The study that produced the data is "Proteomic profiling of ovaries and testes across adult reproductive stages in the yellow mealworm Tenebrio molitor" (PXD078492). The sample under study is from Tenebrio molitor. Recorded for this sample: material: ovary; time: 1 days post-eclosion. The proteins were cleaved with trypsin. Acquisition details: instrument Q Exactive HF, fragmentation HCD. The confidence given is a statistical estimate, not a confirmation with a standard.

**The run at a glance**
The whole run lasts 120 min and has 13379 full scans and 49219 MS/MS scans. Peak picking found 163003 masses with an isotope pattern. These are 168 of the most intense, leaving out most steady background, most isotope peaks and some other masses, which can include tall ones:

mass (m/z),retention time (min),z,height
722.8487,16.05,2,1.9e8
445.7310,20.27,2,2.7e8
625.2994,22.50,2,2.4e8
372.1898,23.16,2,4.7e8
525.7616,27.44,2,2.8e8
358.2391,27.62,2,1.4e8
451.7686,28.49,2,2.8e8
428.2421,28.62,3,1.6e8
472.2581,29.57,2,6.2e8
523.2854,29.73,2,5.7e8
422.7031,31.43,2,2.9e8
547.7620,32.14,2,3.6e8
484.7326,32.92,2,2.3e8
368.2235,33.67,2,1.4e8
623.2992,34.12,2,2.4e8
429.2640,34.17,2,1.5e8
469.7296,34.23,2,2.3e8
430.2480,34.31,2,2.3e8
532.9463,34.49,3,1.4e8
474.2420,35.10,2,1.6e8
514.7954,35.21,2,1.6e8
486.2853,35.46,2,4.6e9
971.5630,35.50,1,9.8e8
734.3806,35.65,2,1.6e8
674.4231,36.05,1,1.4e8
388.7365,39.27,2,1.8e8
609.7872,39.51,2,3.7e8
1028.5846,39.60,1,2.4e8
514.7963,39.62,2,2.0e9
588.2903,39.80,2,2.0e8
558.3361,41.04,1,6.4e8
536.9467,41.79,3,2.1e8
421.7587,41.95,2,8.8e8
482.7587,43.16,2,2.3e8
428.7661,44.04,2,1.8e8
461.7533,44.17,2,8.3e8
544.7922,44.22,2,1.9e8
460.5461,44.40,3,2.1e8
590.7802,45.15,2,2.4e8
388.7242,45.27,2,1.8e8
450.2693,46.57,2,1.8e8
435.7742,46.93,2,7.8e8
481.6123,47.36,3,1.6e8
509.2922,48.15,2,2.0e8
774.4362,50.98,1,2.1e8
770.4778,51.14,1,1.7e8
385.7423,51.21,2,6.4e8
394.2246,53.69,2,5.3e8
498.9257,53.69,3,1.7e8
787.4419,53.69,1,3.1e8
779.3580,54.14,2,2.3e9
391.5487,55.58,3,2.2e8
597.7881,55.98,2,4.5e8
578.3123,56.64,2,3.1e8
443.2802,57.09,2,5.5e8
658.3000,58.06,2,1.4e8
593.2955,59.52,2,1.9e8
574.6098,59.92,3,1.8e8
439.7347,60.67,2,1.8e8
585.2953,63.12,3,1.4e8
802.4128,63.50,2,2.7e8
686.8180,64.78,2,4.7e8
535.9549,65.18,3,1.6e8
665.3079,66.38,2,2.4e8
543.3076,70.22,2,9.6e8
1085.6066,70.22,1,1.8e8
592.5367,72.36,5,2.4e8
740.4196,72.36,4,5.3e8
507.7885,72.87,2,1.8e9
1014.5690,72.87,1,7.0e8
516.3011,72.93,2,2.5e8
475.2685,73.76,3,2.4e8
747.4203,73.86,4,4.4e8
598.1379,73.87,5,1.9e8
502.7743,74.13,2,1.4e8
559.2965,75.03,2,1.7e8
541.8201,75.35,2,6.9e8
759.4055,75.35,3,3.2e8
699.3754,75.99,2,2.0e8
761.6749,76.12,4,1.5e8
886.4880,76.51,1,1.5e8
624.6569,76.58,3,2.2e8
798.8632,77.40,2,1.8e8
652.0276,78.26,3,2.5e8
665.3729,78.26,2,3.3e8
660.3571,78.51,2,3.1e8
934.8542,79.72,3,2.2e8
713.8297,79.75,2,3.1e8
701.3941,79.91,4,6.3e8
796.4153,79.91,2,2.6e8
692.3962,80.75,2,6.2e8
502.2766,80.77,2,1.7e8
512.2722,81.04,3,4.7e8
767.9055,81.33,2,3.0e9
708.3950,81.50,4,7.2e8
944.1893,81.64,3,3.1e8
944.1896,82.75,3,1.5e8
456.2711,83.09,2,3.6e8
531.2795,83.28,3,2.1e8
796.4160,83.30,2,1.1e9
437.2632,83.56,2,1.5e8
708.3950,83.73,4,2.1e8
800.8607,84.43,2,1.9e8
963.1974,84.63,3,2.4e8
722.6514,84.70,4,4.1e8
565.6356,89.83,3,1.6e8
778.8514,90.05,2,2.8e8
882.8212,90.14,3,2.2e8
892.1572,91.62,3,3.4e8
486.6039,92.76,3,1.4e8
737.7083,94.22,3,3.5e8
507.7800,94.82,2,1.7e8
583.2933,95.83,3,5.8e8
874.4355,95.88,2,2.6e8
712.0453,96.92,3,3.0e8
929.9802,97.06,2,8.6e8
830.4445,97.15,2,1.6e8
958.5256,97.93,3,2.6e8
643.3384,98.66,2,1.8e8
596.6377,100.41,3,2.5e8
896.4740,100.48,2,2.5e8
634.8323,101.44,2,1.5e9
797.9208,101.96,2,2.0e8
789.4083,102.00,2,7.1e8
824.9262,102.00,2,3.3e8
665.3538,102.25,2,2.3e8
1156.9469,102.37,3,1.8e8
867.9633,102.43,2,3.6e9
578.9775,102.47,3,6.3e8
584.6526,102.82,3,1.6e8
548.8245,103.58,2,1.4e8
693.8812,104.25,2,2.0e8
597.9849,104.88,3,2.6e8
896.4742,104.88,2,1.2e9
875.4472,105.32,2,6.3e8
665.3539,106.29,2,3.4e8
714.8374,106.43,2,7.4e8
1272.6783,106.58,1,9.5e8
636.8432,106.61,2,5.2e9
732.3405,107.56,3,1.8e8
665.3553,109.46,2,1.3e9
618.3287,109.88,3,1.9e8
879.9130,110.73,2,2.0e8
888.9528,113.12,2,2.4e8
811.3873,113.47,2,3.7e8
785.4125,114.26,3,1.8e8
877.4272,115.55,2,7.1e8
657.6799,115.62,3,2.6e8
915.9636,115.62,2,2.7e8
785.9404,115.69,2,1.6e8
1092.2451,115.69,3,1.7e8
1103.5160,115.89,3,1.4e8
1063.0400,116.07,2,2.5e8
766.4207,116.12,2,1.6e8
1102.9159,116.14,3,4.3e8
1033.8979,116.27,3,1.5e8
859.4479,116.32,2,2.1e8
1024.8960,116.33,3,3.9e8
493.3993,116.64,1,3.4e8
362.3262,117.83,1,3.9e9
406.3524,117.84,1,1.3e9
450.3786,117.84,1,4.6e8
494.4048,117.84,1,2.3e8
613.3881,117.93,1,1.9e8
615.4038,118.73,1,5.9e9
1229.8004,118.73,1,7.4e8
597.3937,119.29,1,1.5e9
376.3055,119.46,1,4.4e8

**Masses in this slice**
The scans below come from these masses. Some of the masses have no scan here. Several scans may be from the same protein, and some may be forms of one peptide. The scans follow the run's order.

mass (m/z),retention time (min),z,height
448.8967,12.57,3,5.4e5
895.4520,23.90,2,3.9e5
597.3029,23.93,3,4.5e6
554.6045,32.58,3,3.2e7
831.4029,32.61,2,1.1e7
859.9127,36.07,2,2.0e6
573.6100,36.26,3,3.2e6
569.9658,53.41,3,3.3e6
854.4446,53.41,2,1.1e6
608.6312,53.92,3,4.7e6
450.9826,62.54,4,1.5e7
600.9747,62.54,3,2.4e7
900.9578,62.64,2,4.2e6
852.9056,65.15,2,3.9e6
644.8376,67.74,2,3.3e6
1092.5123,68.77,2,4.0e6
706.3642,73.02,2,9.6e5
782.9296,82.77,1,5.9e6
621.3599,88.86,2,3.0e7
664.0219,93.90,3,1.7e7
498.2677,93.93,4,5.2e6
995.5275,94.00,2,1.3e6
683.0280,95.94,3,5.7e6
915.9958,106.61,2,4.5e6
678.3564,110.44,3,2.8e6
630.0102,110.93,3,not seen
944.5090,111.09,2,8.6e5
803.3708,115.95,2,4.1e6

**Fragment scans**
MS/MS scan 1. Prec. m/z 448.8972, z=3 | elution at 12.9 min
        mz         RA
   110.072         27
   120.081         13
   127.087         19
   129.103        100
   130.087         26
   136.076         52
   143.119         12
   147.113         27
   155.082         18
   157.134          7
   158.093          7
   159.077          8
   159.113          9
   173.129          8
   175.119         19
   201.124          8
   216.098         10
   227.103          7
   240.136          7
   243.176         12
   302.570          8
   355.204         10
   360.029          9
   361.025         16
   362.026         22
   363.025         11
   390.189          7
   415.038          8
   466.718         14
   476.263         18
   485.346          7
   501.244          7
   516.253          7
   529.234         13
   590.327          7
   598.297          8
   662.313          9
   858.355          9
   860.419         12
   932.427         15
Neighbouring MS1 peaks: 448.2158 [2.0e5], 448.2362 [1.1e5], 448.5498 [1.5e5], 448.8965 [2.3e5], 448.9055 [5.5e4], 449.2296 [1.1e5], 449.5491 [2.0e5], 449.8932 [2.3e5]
Peptide call: NELKNDEQNLK
Estimated confidence: weak, 60%
Other possibilities: something else (weak, 40%)
Source protein: ATP synthase subunit gamma (GEV33_011187, A0A8J6HBT0), if the peptide is right
Peaks accounted for: 129.103 y1-H2O+; 130.087 y1-NH3+; 147.113 y1+; 216.098 a2+; 860.419 y7+

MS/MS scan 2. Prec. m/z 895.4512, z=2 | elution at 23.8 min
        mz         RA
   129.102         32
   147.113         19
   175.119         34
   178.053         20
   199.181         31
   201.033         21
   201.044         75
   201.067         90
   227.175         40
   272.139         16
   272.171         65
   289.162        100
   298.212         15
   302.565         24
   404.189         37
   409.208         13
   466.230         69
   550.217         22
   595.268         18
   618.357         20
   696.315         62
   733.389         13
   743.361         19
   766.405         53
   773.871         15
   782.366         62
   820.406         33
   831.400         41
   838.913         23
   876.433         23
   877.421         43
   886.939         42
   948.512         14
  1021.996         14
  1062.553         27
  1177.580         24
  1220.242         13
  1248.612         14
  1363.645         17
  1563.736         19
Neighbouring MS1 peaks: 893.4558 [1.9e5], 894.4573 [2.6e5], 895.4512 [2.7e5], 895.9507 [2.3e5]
Peptide call: LLAEDADNKSDEVSRK
Estimated confidence: very strong, 99%
Source protein: Tropomyosin (GEV33_007527, A0A482D3R9)
Peaks accounted for: 129.102 y1-H2O+; 147.113 y1+; 199.181 a2+; 227.175 b2+; 298.212 b3+; 618.357 y5+; 733.389 y6+; 782.366 y14++; 838.913 y15++; 886.939 parent-NH3++; 948.512 y8+; 1062.553 y9+; 1177.580 y10+; 1248.612 y11+; 1363.645 y12+; 1563.736 y14+

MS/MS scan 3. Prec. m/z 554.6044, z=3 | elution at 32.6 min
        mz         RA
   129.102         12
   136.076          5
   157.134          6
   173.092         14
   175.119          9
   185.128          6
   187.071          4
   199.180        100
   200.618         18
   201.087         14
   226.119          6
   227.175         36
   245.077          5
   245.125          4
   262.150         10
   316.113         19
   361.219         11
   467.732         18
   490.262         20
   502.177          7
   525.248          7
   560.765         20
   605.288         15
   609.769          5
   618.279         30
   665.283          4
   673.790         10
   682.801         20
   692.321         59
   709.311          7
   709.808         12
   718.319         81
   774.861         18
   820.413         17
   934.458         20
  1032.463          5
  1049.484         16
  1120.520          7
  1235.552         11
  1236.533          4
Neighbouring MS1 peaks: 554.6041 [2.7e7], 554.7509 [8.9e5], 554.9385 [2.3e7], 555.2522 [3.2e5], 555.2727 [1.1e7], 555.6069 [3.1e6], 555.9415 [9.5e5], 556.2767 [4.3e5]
Against scan 2, the neutral mass is about 128.10 Da lighter. Recurring here: that scan's b2+. Moved by the same mass: that scan's y5+ to 490.262 (y4+ here), y6+ to 605.288 (y5+ here), y8+ to 820.413 (y7+ here), y9+ to 934.458 (y8+ here), y10+ to 1049.484 (y9+ here).
Peptide call: LLAEDADNKSDEVSR
Estimated confidence: very strong, 99%
Source protein: Tropomyosin (GEV33_007527, A0A482D3R9)
Peaks accounted for: 157.134 internal LA-CO; 173.092 internal AE-CO; 175.119 y1+; 185.128 internal LA; 187.071 internal DA; 199.180 a2+; 201.087 internal AE; 227.175 b2+; 245.077 internal ED; 245.125 y2-NH3+; 262.150 y2+; 316.113 internal AED; 361.219 y3+; 467.732 y8++; 490.262 y4+; 525.248 y9++; 560.765 y10++; 605.288 y5+; 609.769 y11-NH3++; 618.279 y11++; 673.790 y12-H2O++; 682.801 y12++; 692.321 y6+; 709.311 y13-H2O++; 709.808 y13-NH3++; 718.319 y13++; 774.861 y14++; 820.413 y7+; 934.458 y8+; 1032.463 y9-NH3+; 1049.484 y9+; 1120.520 y10+; 1235.552 y11+

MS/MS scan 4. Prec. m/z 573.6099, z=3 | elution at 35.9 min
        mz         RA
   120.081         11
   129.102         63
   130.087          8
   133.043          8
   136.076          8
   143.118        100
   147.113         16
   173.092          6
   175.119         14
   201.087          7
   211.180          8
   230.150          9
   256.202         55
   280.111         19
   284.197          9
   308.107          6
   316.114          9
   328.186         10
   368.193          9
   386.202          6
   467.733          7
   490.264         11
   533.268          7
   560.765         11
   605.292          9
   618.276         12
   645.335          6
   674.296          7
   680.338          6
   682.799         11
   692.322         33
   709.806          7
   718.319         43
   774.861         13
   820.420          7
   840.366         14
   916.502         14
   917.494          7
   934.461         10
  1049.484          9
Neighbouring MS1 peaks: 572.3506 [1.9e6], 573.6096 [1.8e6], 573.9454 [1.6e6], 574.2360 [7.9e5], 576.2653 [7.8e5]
Compared with scan 3, the neutral mass is about 57.02 Da heavier. Shared peaks include that scan's y8+, y8++, y9+, y10++, y11++, y12++, y13++ and y14++. Moved by the same mass: scan 3's b2+ to 284.197.
Peptide call: [Carbamidomethyl]-LLAEDADNKSDEVSR
Estimated confidence: moderate, 80%
Other possibilities: something else (very weak, 20%)
Source protein: Tropomyosin (GEV33_007527, A0A482D3R9), if the peptide is right
Peaks accounted for: 143.118 a1+; 173.092 internal AE-CO; 175.119 y1+; 201.087 internal AE; 256.202 a2+; 284.197 b2+; 316.114 internal AED; 467.733 y8++; 490.264 y4+; 560.765 y10++; 605.292 y5+; 618.276 y11++; 682.799 y12++; 692.322 y6+; 709.806 y13-NH3++; 718.319 y13++; 774.861 y14++; 820.420 y7+; 934.461 y8+; 1049.484 y9+

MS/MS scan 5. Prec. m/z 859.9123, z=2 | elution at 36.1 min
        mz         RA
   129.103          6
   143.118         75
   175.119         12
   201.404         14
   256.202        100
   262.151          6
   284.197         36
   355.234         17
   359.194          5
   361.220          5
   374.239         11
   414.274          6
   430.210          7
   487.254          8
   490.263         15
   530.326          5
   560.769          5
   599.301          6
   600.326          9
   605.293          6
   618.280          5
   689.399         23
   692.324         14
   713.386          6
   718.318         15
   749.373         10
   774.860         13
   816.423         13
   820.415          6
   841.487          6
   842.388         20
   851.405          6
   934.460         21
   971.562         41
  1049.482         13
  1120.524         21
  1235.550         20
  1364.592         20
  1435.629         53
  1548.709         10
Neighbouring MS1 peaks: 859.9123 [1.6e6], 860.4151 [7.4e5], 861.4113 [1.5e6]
Relative to scan 3, this peptide measures about 57.02 Da heavier. Recurring here: scan 3's y8+, y9+, y10+, y10++, y11+, y11++, y13++ and y14++. Moved by the same mass: that scan's b2+ to 284.197.
Peptide call: [Carbamidomethyl]-LLAEDADNKSDEVSR
Estimated confidence: moderate, 80%
Other possibilities: something else (very weak, 20%)
Source protein: Tropomyosin (GEV33_007527, A0A482D3R9), if the peptide is right
Peaks accounted for: 143.118 a1+; 175.119 y1+; 256.202 a2+; 262.151 y2+; 284.197 b2+; 355.234 b3+; 361.220 y3+; 490.263 y4+; 560.769 y10++; 599.301 b5+; 605.293 y5+; 618.280 y11++; 692.324 y6+; 718.318 y13++; 774.860 y14++; 820.415 y7+; 851.405 parent-NH3++; 934.460 y8+; 1049.482 y9+; 1120.524 y10+; 1235.550 y11+; 1364.592 y12+; 1435.629 y13+; 1548.709 y14+

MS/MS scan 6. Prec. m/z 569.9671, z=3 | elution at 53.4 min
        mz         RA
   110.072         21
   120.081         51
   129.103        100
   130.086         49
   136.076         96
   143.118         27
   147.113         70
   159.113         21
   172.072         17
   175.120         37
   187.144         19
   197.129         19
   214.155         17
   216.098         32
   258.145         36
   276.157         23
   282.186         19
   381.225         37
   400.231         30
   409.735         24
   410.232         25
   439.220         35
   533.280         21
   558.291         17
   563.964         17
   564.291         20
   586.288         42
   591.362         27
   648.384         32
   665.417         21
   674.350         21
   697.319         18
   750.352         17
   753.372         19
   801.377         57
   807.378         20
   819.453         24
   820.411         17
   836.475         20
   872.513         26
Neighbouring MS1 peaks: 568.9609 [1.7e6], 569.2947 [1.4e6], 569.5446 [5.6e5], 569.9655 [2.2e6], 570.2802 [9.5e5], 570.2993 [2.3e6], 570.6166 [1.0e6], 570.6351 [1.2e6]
Peptide call: QIRPIGNGASQFYEK
Estimated confidence: very strong, 99%
Source protein: ATP synthase subunit gamma (GEV33_011187, A0A8J6HBT0)
Peaks accounted for: 120.081 imm F; 129.103 y1-H2O+; 130.086 y1-NH3+; 136.076 imm Y; 147.113 y1+; 172.072 internal GN; 214.155 a2+; 216.098 internal SQ; 258.145 y2-H2O+; 276.157 y2+; 381.225 b3-NH3+; 409.735 b8-H2O++; 410.232 b8-NH3++; 439.220 y3+; 563.964 parent-H2O+++; 564.291 parent-NH3+++; 586.288 y4+; 591.362 b5-NH3+; 648.384 b6-NH3+; 665.417 b6+; 697.319 y5-NH3+; 801.377 y6+; 819.453 b8-NH3+; 836.475 b8+

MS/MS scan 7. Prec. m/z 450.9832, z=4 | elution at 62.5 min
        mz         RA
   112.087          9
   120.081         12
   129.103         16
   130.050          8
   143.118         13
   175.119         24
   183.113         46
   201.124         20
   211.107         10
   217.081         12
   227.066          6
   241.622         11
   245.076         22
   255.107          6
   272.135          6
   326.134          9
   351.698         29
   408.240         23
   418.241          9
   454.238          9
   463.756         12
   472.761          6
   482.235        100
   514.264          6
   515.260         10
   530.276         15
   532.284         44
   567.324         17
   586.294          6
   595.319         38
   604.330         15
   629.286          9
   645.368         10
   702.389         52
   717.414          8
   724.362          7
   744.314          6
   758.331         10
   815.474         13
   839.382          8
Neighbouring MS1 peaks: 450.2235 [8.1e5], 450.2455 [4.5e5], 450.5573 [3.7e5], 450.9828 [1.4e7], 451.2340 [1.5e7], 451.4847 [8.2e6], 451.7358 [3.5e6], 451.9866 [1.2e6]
Peptide call: EVDRLEDELGINKDR
Estimated confidence: very strong, 99%
Source protein: Tropomyosin (GEV33_007527, A0A482D3R9)
Peaks accounted for: 112.087 imm R-NH3; 175.119 y1+; 201.124 a2+; 211.107 b2-H2O+; 217.081 internal ED-CO; 227.066 internal ED-H2O; 241.622 b4-H2O++; 245.076 internal ED; 272.135 y2-H2O+; 326.134 b3-H2O+; 351.698 y6++; 408.240 y7++; 418.241 y3+; 463.756 y8-H2O++; 472.761 y8++; 482.235 b4-H2O+; 514.264 internal DRLE; 515.260 y4-NH3+; 530.276 y9++; 532.284 y4+; 595.319 b5-H2O+; 645.368 y5+; 702.389 y6+; 724.362 b6-H2O+; 815.474 y7+; 839.382 b7-H2O+

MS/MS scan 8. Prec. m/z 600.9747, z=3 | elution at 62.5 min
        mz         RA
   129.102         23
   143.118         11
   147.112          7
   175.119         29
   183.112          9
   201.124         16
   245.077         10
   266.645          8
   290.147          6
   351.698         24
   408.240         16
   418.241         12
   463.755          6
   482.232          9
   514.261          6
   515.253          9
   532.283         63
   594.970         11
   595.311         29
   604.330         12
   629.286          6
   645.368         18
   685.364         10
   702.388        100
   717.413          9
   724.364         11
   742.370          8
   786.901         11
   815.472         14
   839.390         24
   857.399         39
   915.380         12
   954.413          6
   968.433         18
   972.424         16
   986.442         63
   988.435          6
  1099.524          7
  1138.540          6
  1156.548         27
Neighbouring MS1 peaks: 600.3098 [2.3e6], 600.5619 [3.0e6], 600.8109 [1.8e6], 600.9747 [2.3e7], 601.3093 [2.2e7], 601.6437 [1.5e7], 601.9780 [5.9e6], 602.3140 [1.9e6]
Same neutral mass as scan 7, at another charge and at about the same time. The peaks in common include that scan's y1+, y3+, y4+, y5+, y6+, y6++, y7+ and y7++.
Peptide call: EVDRLEDELGINKDR
Estimated confidence: very strong, 99%
Source protein: Tropomyosin (GEV33_007527, A0A482D3R9)
Peaks accounted for: 175.119 y1+; 201.124 a2+; 245.077 internal ED; 266.645 y4++; 290.147 y2+; 351.698 y6++; 408.240 y7++; 418.241 y3+; 463.755 y8-H2O++; 482.232 b4-H2O+; 514.261 internal DRLE; 515.253 y4-NH3+; 532.283 y4+; 594.970 parent-H2O+++; 645.368 y5+; 685.364 y6-NH3+; 702.388 y6+; 724.364 b6-H2O+; 742.370 b6+; 786.901 y13++; 815.472 y7+; 839.390 b7-H2O+; 857.399 b7+; 968.433 b8-H2O+; 986.442 b8+; 1099.524 b9+; 1138.540 b10-H2O+; 1156.548 b10+

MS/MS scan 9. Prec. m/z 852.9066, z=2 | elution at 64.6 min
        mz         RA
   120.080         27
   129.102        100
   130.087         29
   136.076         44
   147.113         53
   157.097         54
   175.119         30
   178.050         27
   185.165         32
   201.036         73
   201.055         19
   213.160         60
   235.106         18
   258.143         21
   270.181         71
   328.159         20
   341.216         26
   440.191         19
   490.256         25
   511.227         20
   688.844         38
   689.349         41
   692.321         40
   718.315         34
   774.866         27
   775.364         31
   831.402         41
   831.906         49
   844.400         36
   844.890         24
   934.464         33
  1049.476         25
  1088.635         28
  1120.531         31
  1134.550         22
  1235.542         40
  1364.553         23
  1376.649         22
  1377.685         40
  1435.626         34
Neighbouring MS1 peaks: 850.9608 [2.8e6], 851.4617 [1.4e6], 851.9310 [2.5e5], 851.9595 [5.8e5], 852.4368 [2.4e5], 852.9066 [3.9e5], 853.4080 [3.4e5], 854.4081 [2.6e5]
Against scan 3, this peptide measures about 43.01 Da heavier. The peaks in common include that scan's y4+, y6+, y8+, y9+, y10+, y11+, y13++ and y14++. Shifted by that mass: scan 3's b2+ to 270.181.
Peptide call: [Carbamyl]-LLAEDADNKSDEVSR
Estimated confidence: strong, 85%
Other possibilities: something else (very weak, 15%)
Source protein: Tropomyosin (GEV33_007527, A0A482D3R9)
Peaks accounted for: 129.102 a1+; 157.097 b1+; 175.119 y1+; 270.181 b2+; 341.216 b3+; 490.256 y4+; 692.321 y6+; 718.315 y13++; 774.866 y14++; 775.364 y14++ M+1; 844.400 parent-NH3++; 934.464 y8+; 1049.476 y9+; 1120.531 y10+; 1235.542 y11+; 1435.626 y13+

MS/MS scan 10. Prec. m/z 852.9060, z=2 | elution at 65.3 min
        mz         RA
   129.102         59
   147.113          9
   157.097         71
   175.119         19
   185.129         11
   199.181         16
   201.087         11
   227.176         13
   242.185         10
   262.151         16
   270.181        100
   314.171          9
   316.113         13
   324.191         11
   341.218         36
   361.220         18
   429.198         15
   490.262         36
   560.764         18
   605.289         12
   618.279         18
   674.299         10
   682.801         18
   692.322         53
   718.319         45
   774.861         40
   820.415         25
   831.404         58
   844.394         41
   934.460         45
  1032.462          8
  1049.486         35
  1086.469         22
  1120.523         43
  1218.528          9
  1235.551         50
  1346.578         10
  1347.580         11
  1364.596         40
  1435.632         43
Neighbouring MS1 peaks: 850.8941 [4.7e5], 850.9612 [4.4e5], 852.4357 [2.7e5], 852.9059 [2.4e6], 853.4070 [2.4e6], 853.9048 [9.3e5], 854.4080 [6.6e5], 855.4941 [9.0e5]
The same precursor as scan 9. Shared peaks include that scan's y6+, y8+, y9+, y10+, y11+, y13+, y13++ and y14++.
Peptide call: [Carbamyl]-LLAEDADNKSDEVSR
Estimated confidence: strong, 90%
Source protein: Tropomyosin (GEV33_007527, A0A482D3R9)
Peaks accounted for: 129.102 a1+; 157.097 b1+; 175.119 y1+; 185.129 internal LA; 201.087 internal AE; 242.185 a2+; 262.151 y2+; 270.181 b2+; 314.171 internal LAE; 316.113 internal AED; 341.218 b3+; 361.220 y3+; 429.198 internal LAED; 490.262 y4+; 560.764 y10++; 605.289 y5+; 618.279 y11++; 682.801 y12++; 692.322 y6+; 718.319 y13++; 774.861 y14++; 820.415 y7+; 844.394 parent-NH3++; 934.460 y8+; 1032.462 y9-NH3+; 1049.486 y9+; 1120.523 y10+; 1218.528 y11-NH3+; 1235.551 y11+; 1346.578 y12-H2O+; 1347.580 y12-H2O+ M+1; 1364.596 y12+; 1435.632 y13+

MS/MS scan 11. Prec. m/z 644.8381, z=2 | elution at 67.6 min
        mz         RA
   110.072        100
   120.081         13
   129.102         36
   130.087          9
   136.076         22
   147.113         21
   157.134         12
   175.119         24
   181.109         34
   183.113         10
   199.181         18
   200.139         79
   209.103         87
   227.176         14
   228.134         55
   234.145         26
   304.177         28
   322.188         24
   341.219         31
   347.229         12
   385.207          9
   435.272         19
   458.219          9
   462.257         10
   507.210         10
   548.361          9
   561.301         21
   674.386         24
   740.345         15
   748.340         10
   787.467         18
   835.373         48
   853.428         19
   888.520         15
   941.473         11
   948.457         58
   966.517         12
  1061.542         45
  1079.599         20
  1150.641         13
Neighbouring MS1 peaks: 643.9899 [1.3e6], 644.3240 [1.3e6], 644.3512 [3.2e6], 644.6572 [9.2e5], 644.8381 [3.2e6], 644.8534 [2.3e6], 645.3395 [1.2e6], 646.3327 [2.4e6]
Peptide call: NIILSC[Carbamidomethyl]NEIGR
Estimated confidence: very strong, 99%
Source protein: ATP synthase subunit gamma (GEV33_011187, A0A8J6HBT0)
Peaks accounted for: 175.119 y1+; 200.139 a2+; 228.134 b2+; 341.219 b3+; 748.340 y6+; 835.373 y7+; 948.457 y8+; 1061.542 y9+
Looks chimeric with: HALIIYDDLSK [z=2] - 147.113 y1+; 209.103 b2+; 234.145 y2+; 322.188 b3+; 347.229 y3+; 435.272 b4+; 462.257 y4+; 740.345 y6+; 853.428 y7+; 941.473 b8+; 966.517 y8+; 1079.599 y9+; 1150.641 y10+

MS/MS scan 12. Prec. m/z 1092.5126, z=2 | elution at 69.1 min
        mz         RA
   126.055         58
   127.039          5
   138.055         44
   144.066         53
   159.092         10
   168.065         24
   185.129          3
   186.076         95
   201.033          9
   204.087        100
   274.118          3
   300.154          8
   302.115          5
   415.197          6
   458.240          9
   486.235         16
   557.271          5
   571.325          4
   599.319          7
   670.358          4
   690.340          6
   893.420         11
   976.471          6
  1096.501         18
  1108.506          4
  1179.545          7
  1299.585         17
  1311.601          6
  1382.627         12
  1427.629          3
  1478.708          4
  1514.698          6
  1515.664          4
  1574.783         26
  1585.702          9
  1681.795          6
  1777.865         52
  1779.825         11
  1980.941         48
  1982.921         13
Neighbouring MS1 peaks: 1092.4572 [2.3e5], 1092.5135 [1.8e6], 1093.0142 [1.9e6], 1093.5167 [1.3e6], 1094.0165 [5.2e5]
Peptide call: ALDWIASQPSTTER with O-linked sugar of composition HexNAc3 (+609.238 Da); the site is not settled
Estimated confidence: strong, 90%
Source protein: Uncharacterized protein (GEV33_010161, A0A8J6LA26)
Peaks accounted for: 138.055 oxonium HexNAc fragment; 144.066 oxonium HexNAc fragment; 159.092 imm W; 168.065 oxonium HexNAc-2H2O; 185.129 b2+; 186.076 oxonium HexNAc-H2O; 204.087 oxonium HexNAc; 274.118 internal DW-CO; 300.154 b3+; 302.115 internal DW; 415.197 internal LDW; 458.240 a4+; 486.235 b4+; 571.325 a5+; 599.319 b5+; 670.358 b6+; 690.340 y6+; 976.471 y9+; 1574.783 Y0+; 1777.865 Y1+

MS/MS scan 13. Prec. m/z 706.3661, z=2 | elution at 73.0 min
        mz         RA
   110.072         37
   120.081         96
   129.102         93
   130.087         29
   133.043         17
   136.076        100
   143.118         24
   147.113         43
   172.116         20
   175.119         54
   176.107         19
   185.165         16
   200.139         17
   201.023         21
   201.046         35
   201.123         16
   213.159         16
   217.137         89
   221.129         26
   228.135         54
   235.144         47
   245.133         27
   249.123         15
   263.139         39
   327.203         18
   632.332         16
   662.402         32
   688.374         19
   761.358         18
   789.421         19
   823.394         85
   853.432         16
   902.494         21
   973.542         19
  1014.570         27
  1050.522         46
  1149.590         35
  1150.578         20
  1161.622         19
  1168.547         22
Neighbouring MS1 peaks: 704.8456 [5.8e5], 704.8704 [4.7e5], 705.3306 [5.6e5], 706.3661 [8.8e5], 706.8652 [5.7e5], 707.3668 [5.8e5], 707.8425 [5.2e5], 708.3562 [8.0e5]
Peptide call: no confident match

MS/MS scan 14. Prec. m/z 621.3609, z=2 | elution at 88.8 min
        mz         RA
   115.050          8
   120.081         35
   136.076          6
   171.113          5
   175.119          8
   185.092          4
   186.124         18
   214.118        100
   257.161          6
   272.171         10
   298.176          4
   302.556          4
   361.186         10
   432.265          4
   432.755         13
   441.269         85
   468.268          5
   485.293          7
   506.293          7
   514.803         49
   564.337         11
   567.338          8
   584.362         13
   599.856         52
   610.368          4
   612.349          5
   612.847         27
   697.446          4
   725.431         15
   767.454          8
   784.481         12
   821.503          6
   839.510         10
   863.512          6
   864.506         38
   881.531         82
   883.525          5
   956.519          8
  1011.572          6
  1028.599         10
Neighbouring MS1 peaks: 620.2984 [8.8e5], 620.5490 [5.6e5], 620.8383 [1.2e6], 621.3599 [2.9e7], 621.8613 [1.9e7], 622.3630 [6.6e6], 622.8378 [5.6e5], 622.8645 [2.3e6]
Peptide call: KQSGGRSIRPR
Estimated confidence: very weak, 35%
Other possibilities: something else (moderate, 65%)
Source protein: P-type Cu(+) transporter (GEV33_008849, A0A8J6HFZ1), if the peptide is right
Peaks accounted for: 175.119 y1+; 257.161 b2+; 272.171 y2+; 610.368 y5-H2O+; 612.349 parent-H2O++; 612.847 parent-NH3++; 767.454 y6-NH3+; 784.481 y6+

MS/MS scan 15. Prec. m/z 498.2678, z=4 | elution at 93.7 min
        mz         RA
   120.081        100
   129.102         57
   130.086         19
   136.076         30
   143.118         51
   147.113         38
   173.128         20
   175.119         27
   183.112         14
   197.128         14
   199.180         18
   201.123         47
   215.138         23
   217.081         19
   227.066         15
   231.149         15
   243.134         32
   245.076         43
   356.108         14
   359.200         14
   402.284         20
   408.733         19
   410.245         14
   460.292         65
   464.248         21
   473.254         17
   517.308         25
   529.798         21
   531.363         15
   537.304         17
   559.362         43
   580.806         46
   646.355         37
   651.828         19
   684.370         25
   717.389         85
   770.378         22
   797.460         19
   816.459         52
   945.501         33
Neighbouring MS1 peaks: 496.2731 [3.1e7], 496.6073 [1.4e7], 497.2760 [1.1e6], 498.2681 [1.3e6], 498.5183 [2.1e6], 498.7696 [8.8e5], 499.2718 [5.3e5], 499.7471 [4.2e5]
Peptide call: KLAFVEDELEVAEDRVK
Estimated confidence: very strong, 99%
Source protein: Tropomyosin (GEV33_007527, A0A482D3R9)
Peaks accounted for: 120.081 imm F; 129.102 y1-H2O+; 130.086 y1-NH3+; 147.113 y1+; 215.138 internal EL-CO; 217.081 internal ED-CO; 227.066 internal ED-H2O; 243.134 internal EL; 245.076 internal ED; 359.200 y6++; 402.284 y3+; 408.733 y7++; 460.292 b4+; 464.248 y8-H2O++; 473.254 y8++; 517.308 y4+; 529.798 y9++; 531.363 a5+; 559.362 b5+; 646.355 y5+; 651.828 y11++; 717.389 y6+; 816.459 y7+; 945.501 y8+

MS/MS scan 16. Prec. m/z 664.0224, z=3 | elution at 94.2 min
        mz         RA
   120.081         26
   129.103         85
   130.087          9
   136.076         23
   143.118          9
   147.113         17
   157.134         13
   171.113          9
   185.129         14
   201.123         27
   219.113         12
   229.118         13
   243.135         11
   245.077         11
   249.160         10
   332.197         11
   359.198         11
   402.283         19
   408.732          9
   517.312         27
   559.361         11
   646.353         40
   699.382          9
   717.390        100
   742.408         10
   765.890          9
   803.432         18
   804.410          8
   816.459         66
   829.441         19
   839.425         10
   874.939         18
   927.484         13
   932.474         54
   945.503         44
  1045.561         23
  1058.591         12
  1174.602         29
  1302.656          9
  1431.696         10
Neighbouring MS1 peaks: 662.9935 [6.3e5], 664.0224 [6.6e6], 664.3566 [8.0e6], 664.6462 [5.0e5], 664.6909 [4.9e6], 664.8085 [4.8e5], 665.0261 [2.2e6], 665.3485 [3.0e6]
Same neutral mass as scan 15, at another charge. Shared peaks include that scan's y3+, y4+, y5+, y6+, y6++, y7+, y7++ and y8+.
Peptide call: KLAFVEDELEVAEDRVK
Estimated confidence: very strong, 99%
Source protein: Tropomyosin (GEV33_007527, A0A482D3R9)
Peaks accounted for: 120.081 imm F; 129.103 y1-H2O+; 130.087 y1-NH3+; 143.118 internal VA-CO; 147.113 y1+; 157.134 internal LA-CO; 171.113 internal VA; 185.129 internal LA; 201.123 internal VE-CO; 219.113 internal AF; 229.118 internal VE; 243.135 internal EL; 245.077 internal ED; 332.197 internal LAF; 359.198 y6++; 402.283 y3+; 408.732 y7++; 517.312 y4+; 559.361 b5+; 646.353 y5+; 699.382 y6-H2O+; 717.390 y6+; 765.890 y13++; 803.432 b7+; 816.459 y7+; 839.425 y14++; 874.939 y15++; 927.484 y8-H2O+; 932.474 b8+; 945.503 y8+; 1045.561 b9+; 1058.591 y9+; 1174.602 b10+; 1302.656 y11+; 1431.696 y12+

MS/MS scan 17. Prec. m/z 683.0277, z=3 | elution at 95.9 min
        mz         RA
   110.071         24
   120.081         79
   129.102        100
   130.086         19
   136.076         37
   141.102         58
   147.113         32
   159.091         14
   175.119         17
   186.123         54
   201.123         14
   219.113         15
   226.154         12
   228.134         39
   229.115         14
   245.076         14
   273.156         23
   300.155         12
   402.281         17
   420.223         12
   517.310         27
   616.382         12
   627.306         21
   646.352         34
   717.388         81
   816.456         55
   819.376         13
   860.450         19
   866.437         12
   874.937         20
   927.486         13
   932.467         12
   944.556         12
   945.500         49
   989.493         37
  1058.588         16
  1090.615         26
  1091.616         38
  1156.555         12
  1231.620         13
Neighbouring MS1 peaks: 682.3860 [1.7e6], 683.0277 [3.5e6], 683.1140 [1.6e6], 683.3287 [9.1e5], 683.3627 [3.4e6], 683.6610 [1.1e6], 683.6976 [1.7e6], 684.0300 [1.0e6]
Compared with scan 16, this peptide measures about 57.02 Da heavier. The peaks in common include that scan's y1+, y3+, y5+, y6+, y7+, y8+, y9+ and y15++. Moved by the same mass: that scan's b5+ to 616.382, b7+ to 860.450, b8+ to 989.493, b10+ to 1231.620.
Peptide call: [Carbamidomethyl]-KLAFVEDELEVAEDRVK
Estimated confidence: moderate, 70%
Other possibilities: K[Carbamidomethyl]LAFVEDELEVAEDRVK (very weak, 20%); something else (very weak, 10%)
These differ only in where the modification sits.
Source protein: Tropomyosin (GEV33_007527, A0A482D3R9)
Fragments explained for the first candidate: 120.081 imm F; 129.102 y1-H2O+; 130.086 y1-NH3+; 141.102 b2-H2O++; 147.113 y1+; 186.123 b1+; 219.113 internal AF; 245.076 internal ED; 300.155 internal EVA; 402.281 y3+; 517.310 b4+; 616.382 b5+; 646.352 y5+; 717.388 y6+; 816.456 y7+; 860.450 b7+; 874.937 y15++; 927.486 y8-H2O+; 945.500 y8+; 989.493 b8+; 1058.588 y9+; 1231.620 b10+

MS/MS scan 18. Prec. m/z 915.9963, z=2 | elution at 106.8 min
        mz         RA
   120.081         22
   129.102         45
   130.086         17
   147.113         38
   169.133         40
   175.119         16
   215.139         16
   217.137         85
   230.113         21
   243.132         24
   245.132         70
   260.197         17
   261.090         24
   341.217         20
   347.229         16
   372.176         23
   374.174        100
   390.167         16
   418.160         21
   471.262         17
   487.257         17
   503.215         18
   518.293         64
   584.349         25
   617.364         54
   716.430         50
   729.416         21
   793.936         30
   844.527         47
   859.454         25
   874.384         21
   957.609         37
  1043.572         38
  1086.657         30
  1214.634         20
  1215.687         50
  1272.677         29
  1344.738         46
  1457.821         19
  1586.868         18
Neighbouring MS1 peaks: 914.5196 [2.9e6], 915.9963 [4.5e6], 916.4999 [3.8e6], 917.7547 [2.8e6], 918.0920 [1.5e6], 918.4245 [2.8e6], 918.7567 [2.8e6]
Peptide call: IMELEEELKVVGNSLK
Estimated confidence: very strong, 99%
Source protein: Tropomyosin (GEV33_007527, A0A482D3R9)
Peaks accounted for: 129.102 y1-H2O+; 130.086 y1-NH3+; 147.113 y1+; 215.139 internal EL-CO; 217.137 a2+; 243.132 internal EL; 245.132 b2+; 260.197 y2+; 261.090 internal ME; 347.229 y3+; 372.176 internal ELE; 374.174 b3+; 487.257 b4+; 503.215 internal MELE; 518.293 y5+; 617.364 y6+; 716.430 y7+; 729.416 y13++; 793.936 y14++; 844.527 y8+; 859.454 y15++; 874.384 b7+; 957.609 y9+; 1086.657 y10+; 1214.634 b10+; 1215.687 y11+; 1344.738 y12+; 1457.821 y13+; 1586.868 y14+

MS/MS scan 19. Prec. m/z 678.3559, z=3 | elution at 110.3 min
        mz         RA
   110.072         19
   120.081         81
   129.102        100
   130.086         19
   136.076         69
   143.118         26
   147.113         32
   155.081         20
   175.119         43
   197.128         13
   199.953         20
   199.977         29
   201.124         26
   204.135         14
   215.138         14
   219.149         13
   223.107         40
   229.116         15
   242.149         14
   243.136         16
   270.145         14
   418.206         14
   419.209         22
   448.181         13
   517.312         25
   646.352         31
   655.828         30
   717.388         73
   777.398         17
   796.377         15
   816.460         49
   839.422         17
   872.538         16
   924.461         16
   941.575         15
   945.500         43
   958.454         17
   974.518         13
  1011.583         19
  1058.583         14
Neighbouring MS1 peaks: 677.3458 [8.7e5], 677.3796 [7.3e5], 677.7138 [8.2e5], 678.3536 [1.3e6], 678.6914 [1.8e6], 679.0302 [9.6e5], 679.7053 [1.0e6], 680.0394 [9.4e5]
Compared with scan 16, the neutral mass is about 43.00 Da heavier. The peaks in common include scan 16's y1+, y4+, y5+, y6+, y7+, y8+, y9+ and y14++.
Peptide call: [Carbamyl]-KLAFVEDELEVAEDRVK
Estimated confidence: moderate, 75%
Other possibilities: something else (very weak, 25%)
Source protein: Tropomyosin (GEV33_007527, A0A482D3R9), if the peptide is right
Peaks accounted for: 120.081 imm F; 129.102 y1-H2O+; 130.086 y1-NH3+; 147.113 y1+; 517.312 y4+; 646.352 y5+; 717.388 y6+; 816.460 y7+; 839.422 y14++; 945.500 y8+; 958.454 b8-NH3+; 1058.583 y9+

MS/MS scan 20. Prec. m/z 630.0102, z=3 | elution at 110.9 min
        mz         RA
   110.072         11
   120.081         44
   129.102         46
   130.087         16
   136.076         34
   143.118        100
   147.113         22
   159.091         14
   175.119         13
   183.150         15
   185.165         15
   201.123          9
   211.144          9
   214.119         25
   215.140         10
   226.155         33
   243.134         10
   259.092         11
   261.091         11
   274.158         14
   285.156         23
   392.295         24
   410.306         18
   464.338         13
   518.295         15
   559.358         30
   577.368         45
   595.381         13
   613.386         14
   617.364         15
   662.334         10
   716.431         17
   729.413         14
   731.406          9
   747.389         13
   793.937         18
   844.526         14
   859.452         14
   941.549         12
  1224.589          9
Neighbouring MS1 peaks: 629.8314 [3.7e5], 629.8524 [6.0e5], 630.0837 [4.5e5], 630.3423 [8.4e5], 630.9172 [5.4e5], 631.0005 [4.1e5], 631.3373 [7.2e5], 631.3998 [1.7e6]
Relative to scan 18, the neutral mass is about 57.03 Da heavier. The peaks in common include scan 18's y1+, y5+, y6+, y7+, y8+, y13++, y14++ and y15++.
Peptide call: [Carbamidomethyl]-IMELEEELKVVGNSLK
Estimated confidence: strong, 85%
Other possibilities: something else (very weak, 15%)
Source protein: Tropomyosin (GEV33_007527, A0A482D3R9)
Peaks accounted for: 129.102 y1-H2O+; 130.087 y1-NH3+; 143.118 a1+; 147.113 y1+; 274.158 a2+; 518.295 y5+; 617.364 y6+; 716.431 y7+; 729.413 y13++; 793.937 y14++; 844.526 y8+; 859.452 y15++

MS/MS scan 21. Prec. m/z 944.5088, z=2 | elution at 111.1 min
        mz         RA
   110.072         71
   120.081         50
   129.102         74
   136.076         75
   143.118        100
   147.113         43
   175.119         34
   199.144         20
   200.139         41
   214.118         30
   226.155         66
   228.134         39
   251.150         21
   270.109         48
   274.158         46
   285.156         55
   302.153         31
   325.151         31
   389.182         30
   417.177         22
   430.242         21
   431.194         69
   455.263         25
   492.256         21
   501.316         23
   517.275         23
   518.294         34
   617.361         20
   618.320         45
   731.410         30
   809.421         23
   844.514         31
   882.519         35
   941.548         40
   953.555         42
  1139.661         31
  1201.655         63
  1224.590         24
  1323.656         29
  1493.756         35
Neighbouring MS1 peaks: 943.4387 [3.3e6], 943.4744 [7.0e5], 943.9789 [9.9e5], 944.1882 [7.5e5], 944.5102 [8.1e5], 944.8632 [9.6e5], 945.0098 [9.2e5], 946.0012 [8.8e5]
Peptide call: [Carbamidomethyl]-IMELEEELKVVGNSLK
Estimated confidence: very weak, 35%
Other possibilities: IM[Carbamidomethyl]ELEEELKVVGNSLK (very weak, 5%); something else (weak, 60%)
These differ only in where the modification sits.
Source protein: Tropomyosin (GEV33_007527, A0A482D3R9), if the peptide is right
Fragments explained for the first candidate: 129.102 y1-H2O+; 143.118 a1+; 147.113 y1+; 274.158 a2+; 302.153 b2+; 431.194 b3+; 518.294 y5+; 617.361 y6+; 844.514 y8+

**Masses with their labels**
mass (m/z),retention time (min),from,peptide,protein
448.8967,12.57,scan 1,NELKNDEQNLK (uncertain),"ATP synthase subunit gamma (A0A8J6HBT0), if the peptide is right"
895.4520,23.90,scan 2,LLAEDADNKSDEVSRK,Tropomyosin (A0A482D3R9)
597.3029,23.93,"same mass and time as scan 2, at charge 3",LLAEDADNKSDEVSRK,Tropomyosin (A0A482D3R9)
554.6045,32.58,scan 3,LLAEDADNKSDEVSR,Tropomyosin (A0A482D3R9)
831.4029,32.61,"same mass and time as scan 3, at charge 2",LLAEDADNKSDEVSR,Tropomyosin (A0A482D3R9)
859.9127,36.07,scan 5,[Carbamidomethyl]-LLAEDADNKSDEVSR (uncertain),"Tropomyosin (A0A482D3R9), if the peptide is right"
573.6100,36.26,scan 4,[Carbamidomethyl]-LLAEDADNKSDEVSR (uncertain),"Tropomyosin (A0A482D3R9), if the peptide is right"
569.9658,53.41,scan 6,QIRPIGNGASQFYEK,ATP synthase subunit gamma (A0A8J6HBT0)
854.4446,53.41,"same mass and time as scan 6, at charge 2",QIRPIGNGASQFYEK,ATP synthase subunit gamma (A0A8J6HBT0)
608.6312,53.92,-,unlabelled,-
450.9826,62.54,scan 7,EVDRLEDELGINKDR,Tropomyosin (A0A482D3R9)
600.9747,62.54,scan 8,EVDRLEDELGINKDR,Tropomyosin (A0A482D3R9)
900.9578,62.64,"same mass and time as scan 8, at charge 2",EVDRLEDELGINKDR,Tropomyosin (A0A482D3R9)
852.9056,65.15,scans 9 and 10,[Carbamyl]-LLAEDADNKSDEVSR,Tropomyosin (A0A482D3R9)
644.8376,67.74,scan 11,NIILSC[Carbamidomethyl]NEIGR,ATP synthase subunit gamma (A0A8J6HBT0)
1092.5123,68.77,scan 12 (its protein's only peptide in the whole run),"ALDWIASQPSTTER and O-linked sugar of composition HexNAc3 (+609.238 Da), position not fixed by the fragments",Uncharacterized protein (A0A8J6LA26) (rests on one peptide)
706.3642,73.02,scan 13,unlabelled,-
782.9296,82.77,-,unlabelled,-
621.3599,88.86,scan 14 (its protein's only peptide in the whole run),KQSGGRSIRPR (only a guess),"P-type Cu(+) transporter (A0A8J6HFZ1), if the peptide is right (rests on one peptide)"
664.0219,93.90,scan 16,KLAFVEDELEVAEDRVK,Tropomyosin (A0A482D3R9)
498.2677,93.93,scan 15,KLAFVEDELEVAEDRVK,Tropomyosin (A0A482D3R9)
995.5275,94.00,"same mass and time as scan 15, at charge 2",KLAFVEDELEVAEDRVK,Tropomyosin (A0A482D3R9)
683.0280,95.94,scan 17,[Carbamidomethyl]-KLAFVEDELEVAEDRVK (site uncertain),Tropomyosin (A0A482D3R9)
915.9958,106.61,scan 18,IMELEEELKVVGNSLK,Tropomyosin (A0A482D3R9)
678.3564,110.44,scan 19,[Carbamyl]-KLAFVEDELEVAEDRVK (uncertain),"Tropomyosin (A0A482D3R9), if the peptide is right"
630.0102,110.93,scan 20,[Carbamidomethyl]-IMELEEELKVVGNSLK,Tropomyosin (A0A482D3R9)
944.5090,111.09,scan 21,[Carbamidomethyl]-IMELEEELKVVGNSLK (only a guess),"Tropomyosin (A0A482D3R9), if the peptide is right"
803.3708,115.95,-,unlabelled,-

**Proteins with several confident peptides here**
- Scans 2, 3, 7, 8, 9, 10, 15, 16, 17, 18 and 20: 5 peptides of Tropomyosin (GEV33_007527, A0A482D3R9). These scans cover residues 153-184, 190-205 and 252-266 of its 284 residues. Scans 4, 5, 19 and 21 may belong here too.
- Scans 6 and 11: 2 peptides of ATP synthase subunit gamma (GEV33_011187, A0A8J6HBT0). These scans cover residues 65-79 and 145-155 of its 294 residues. Scan 1 may belong here too.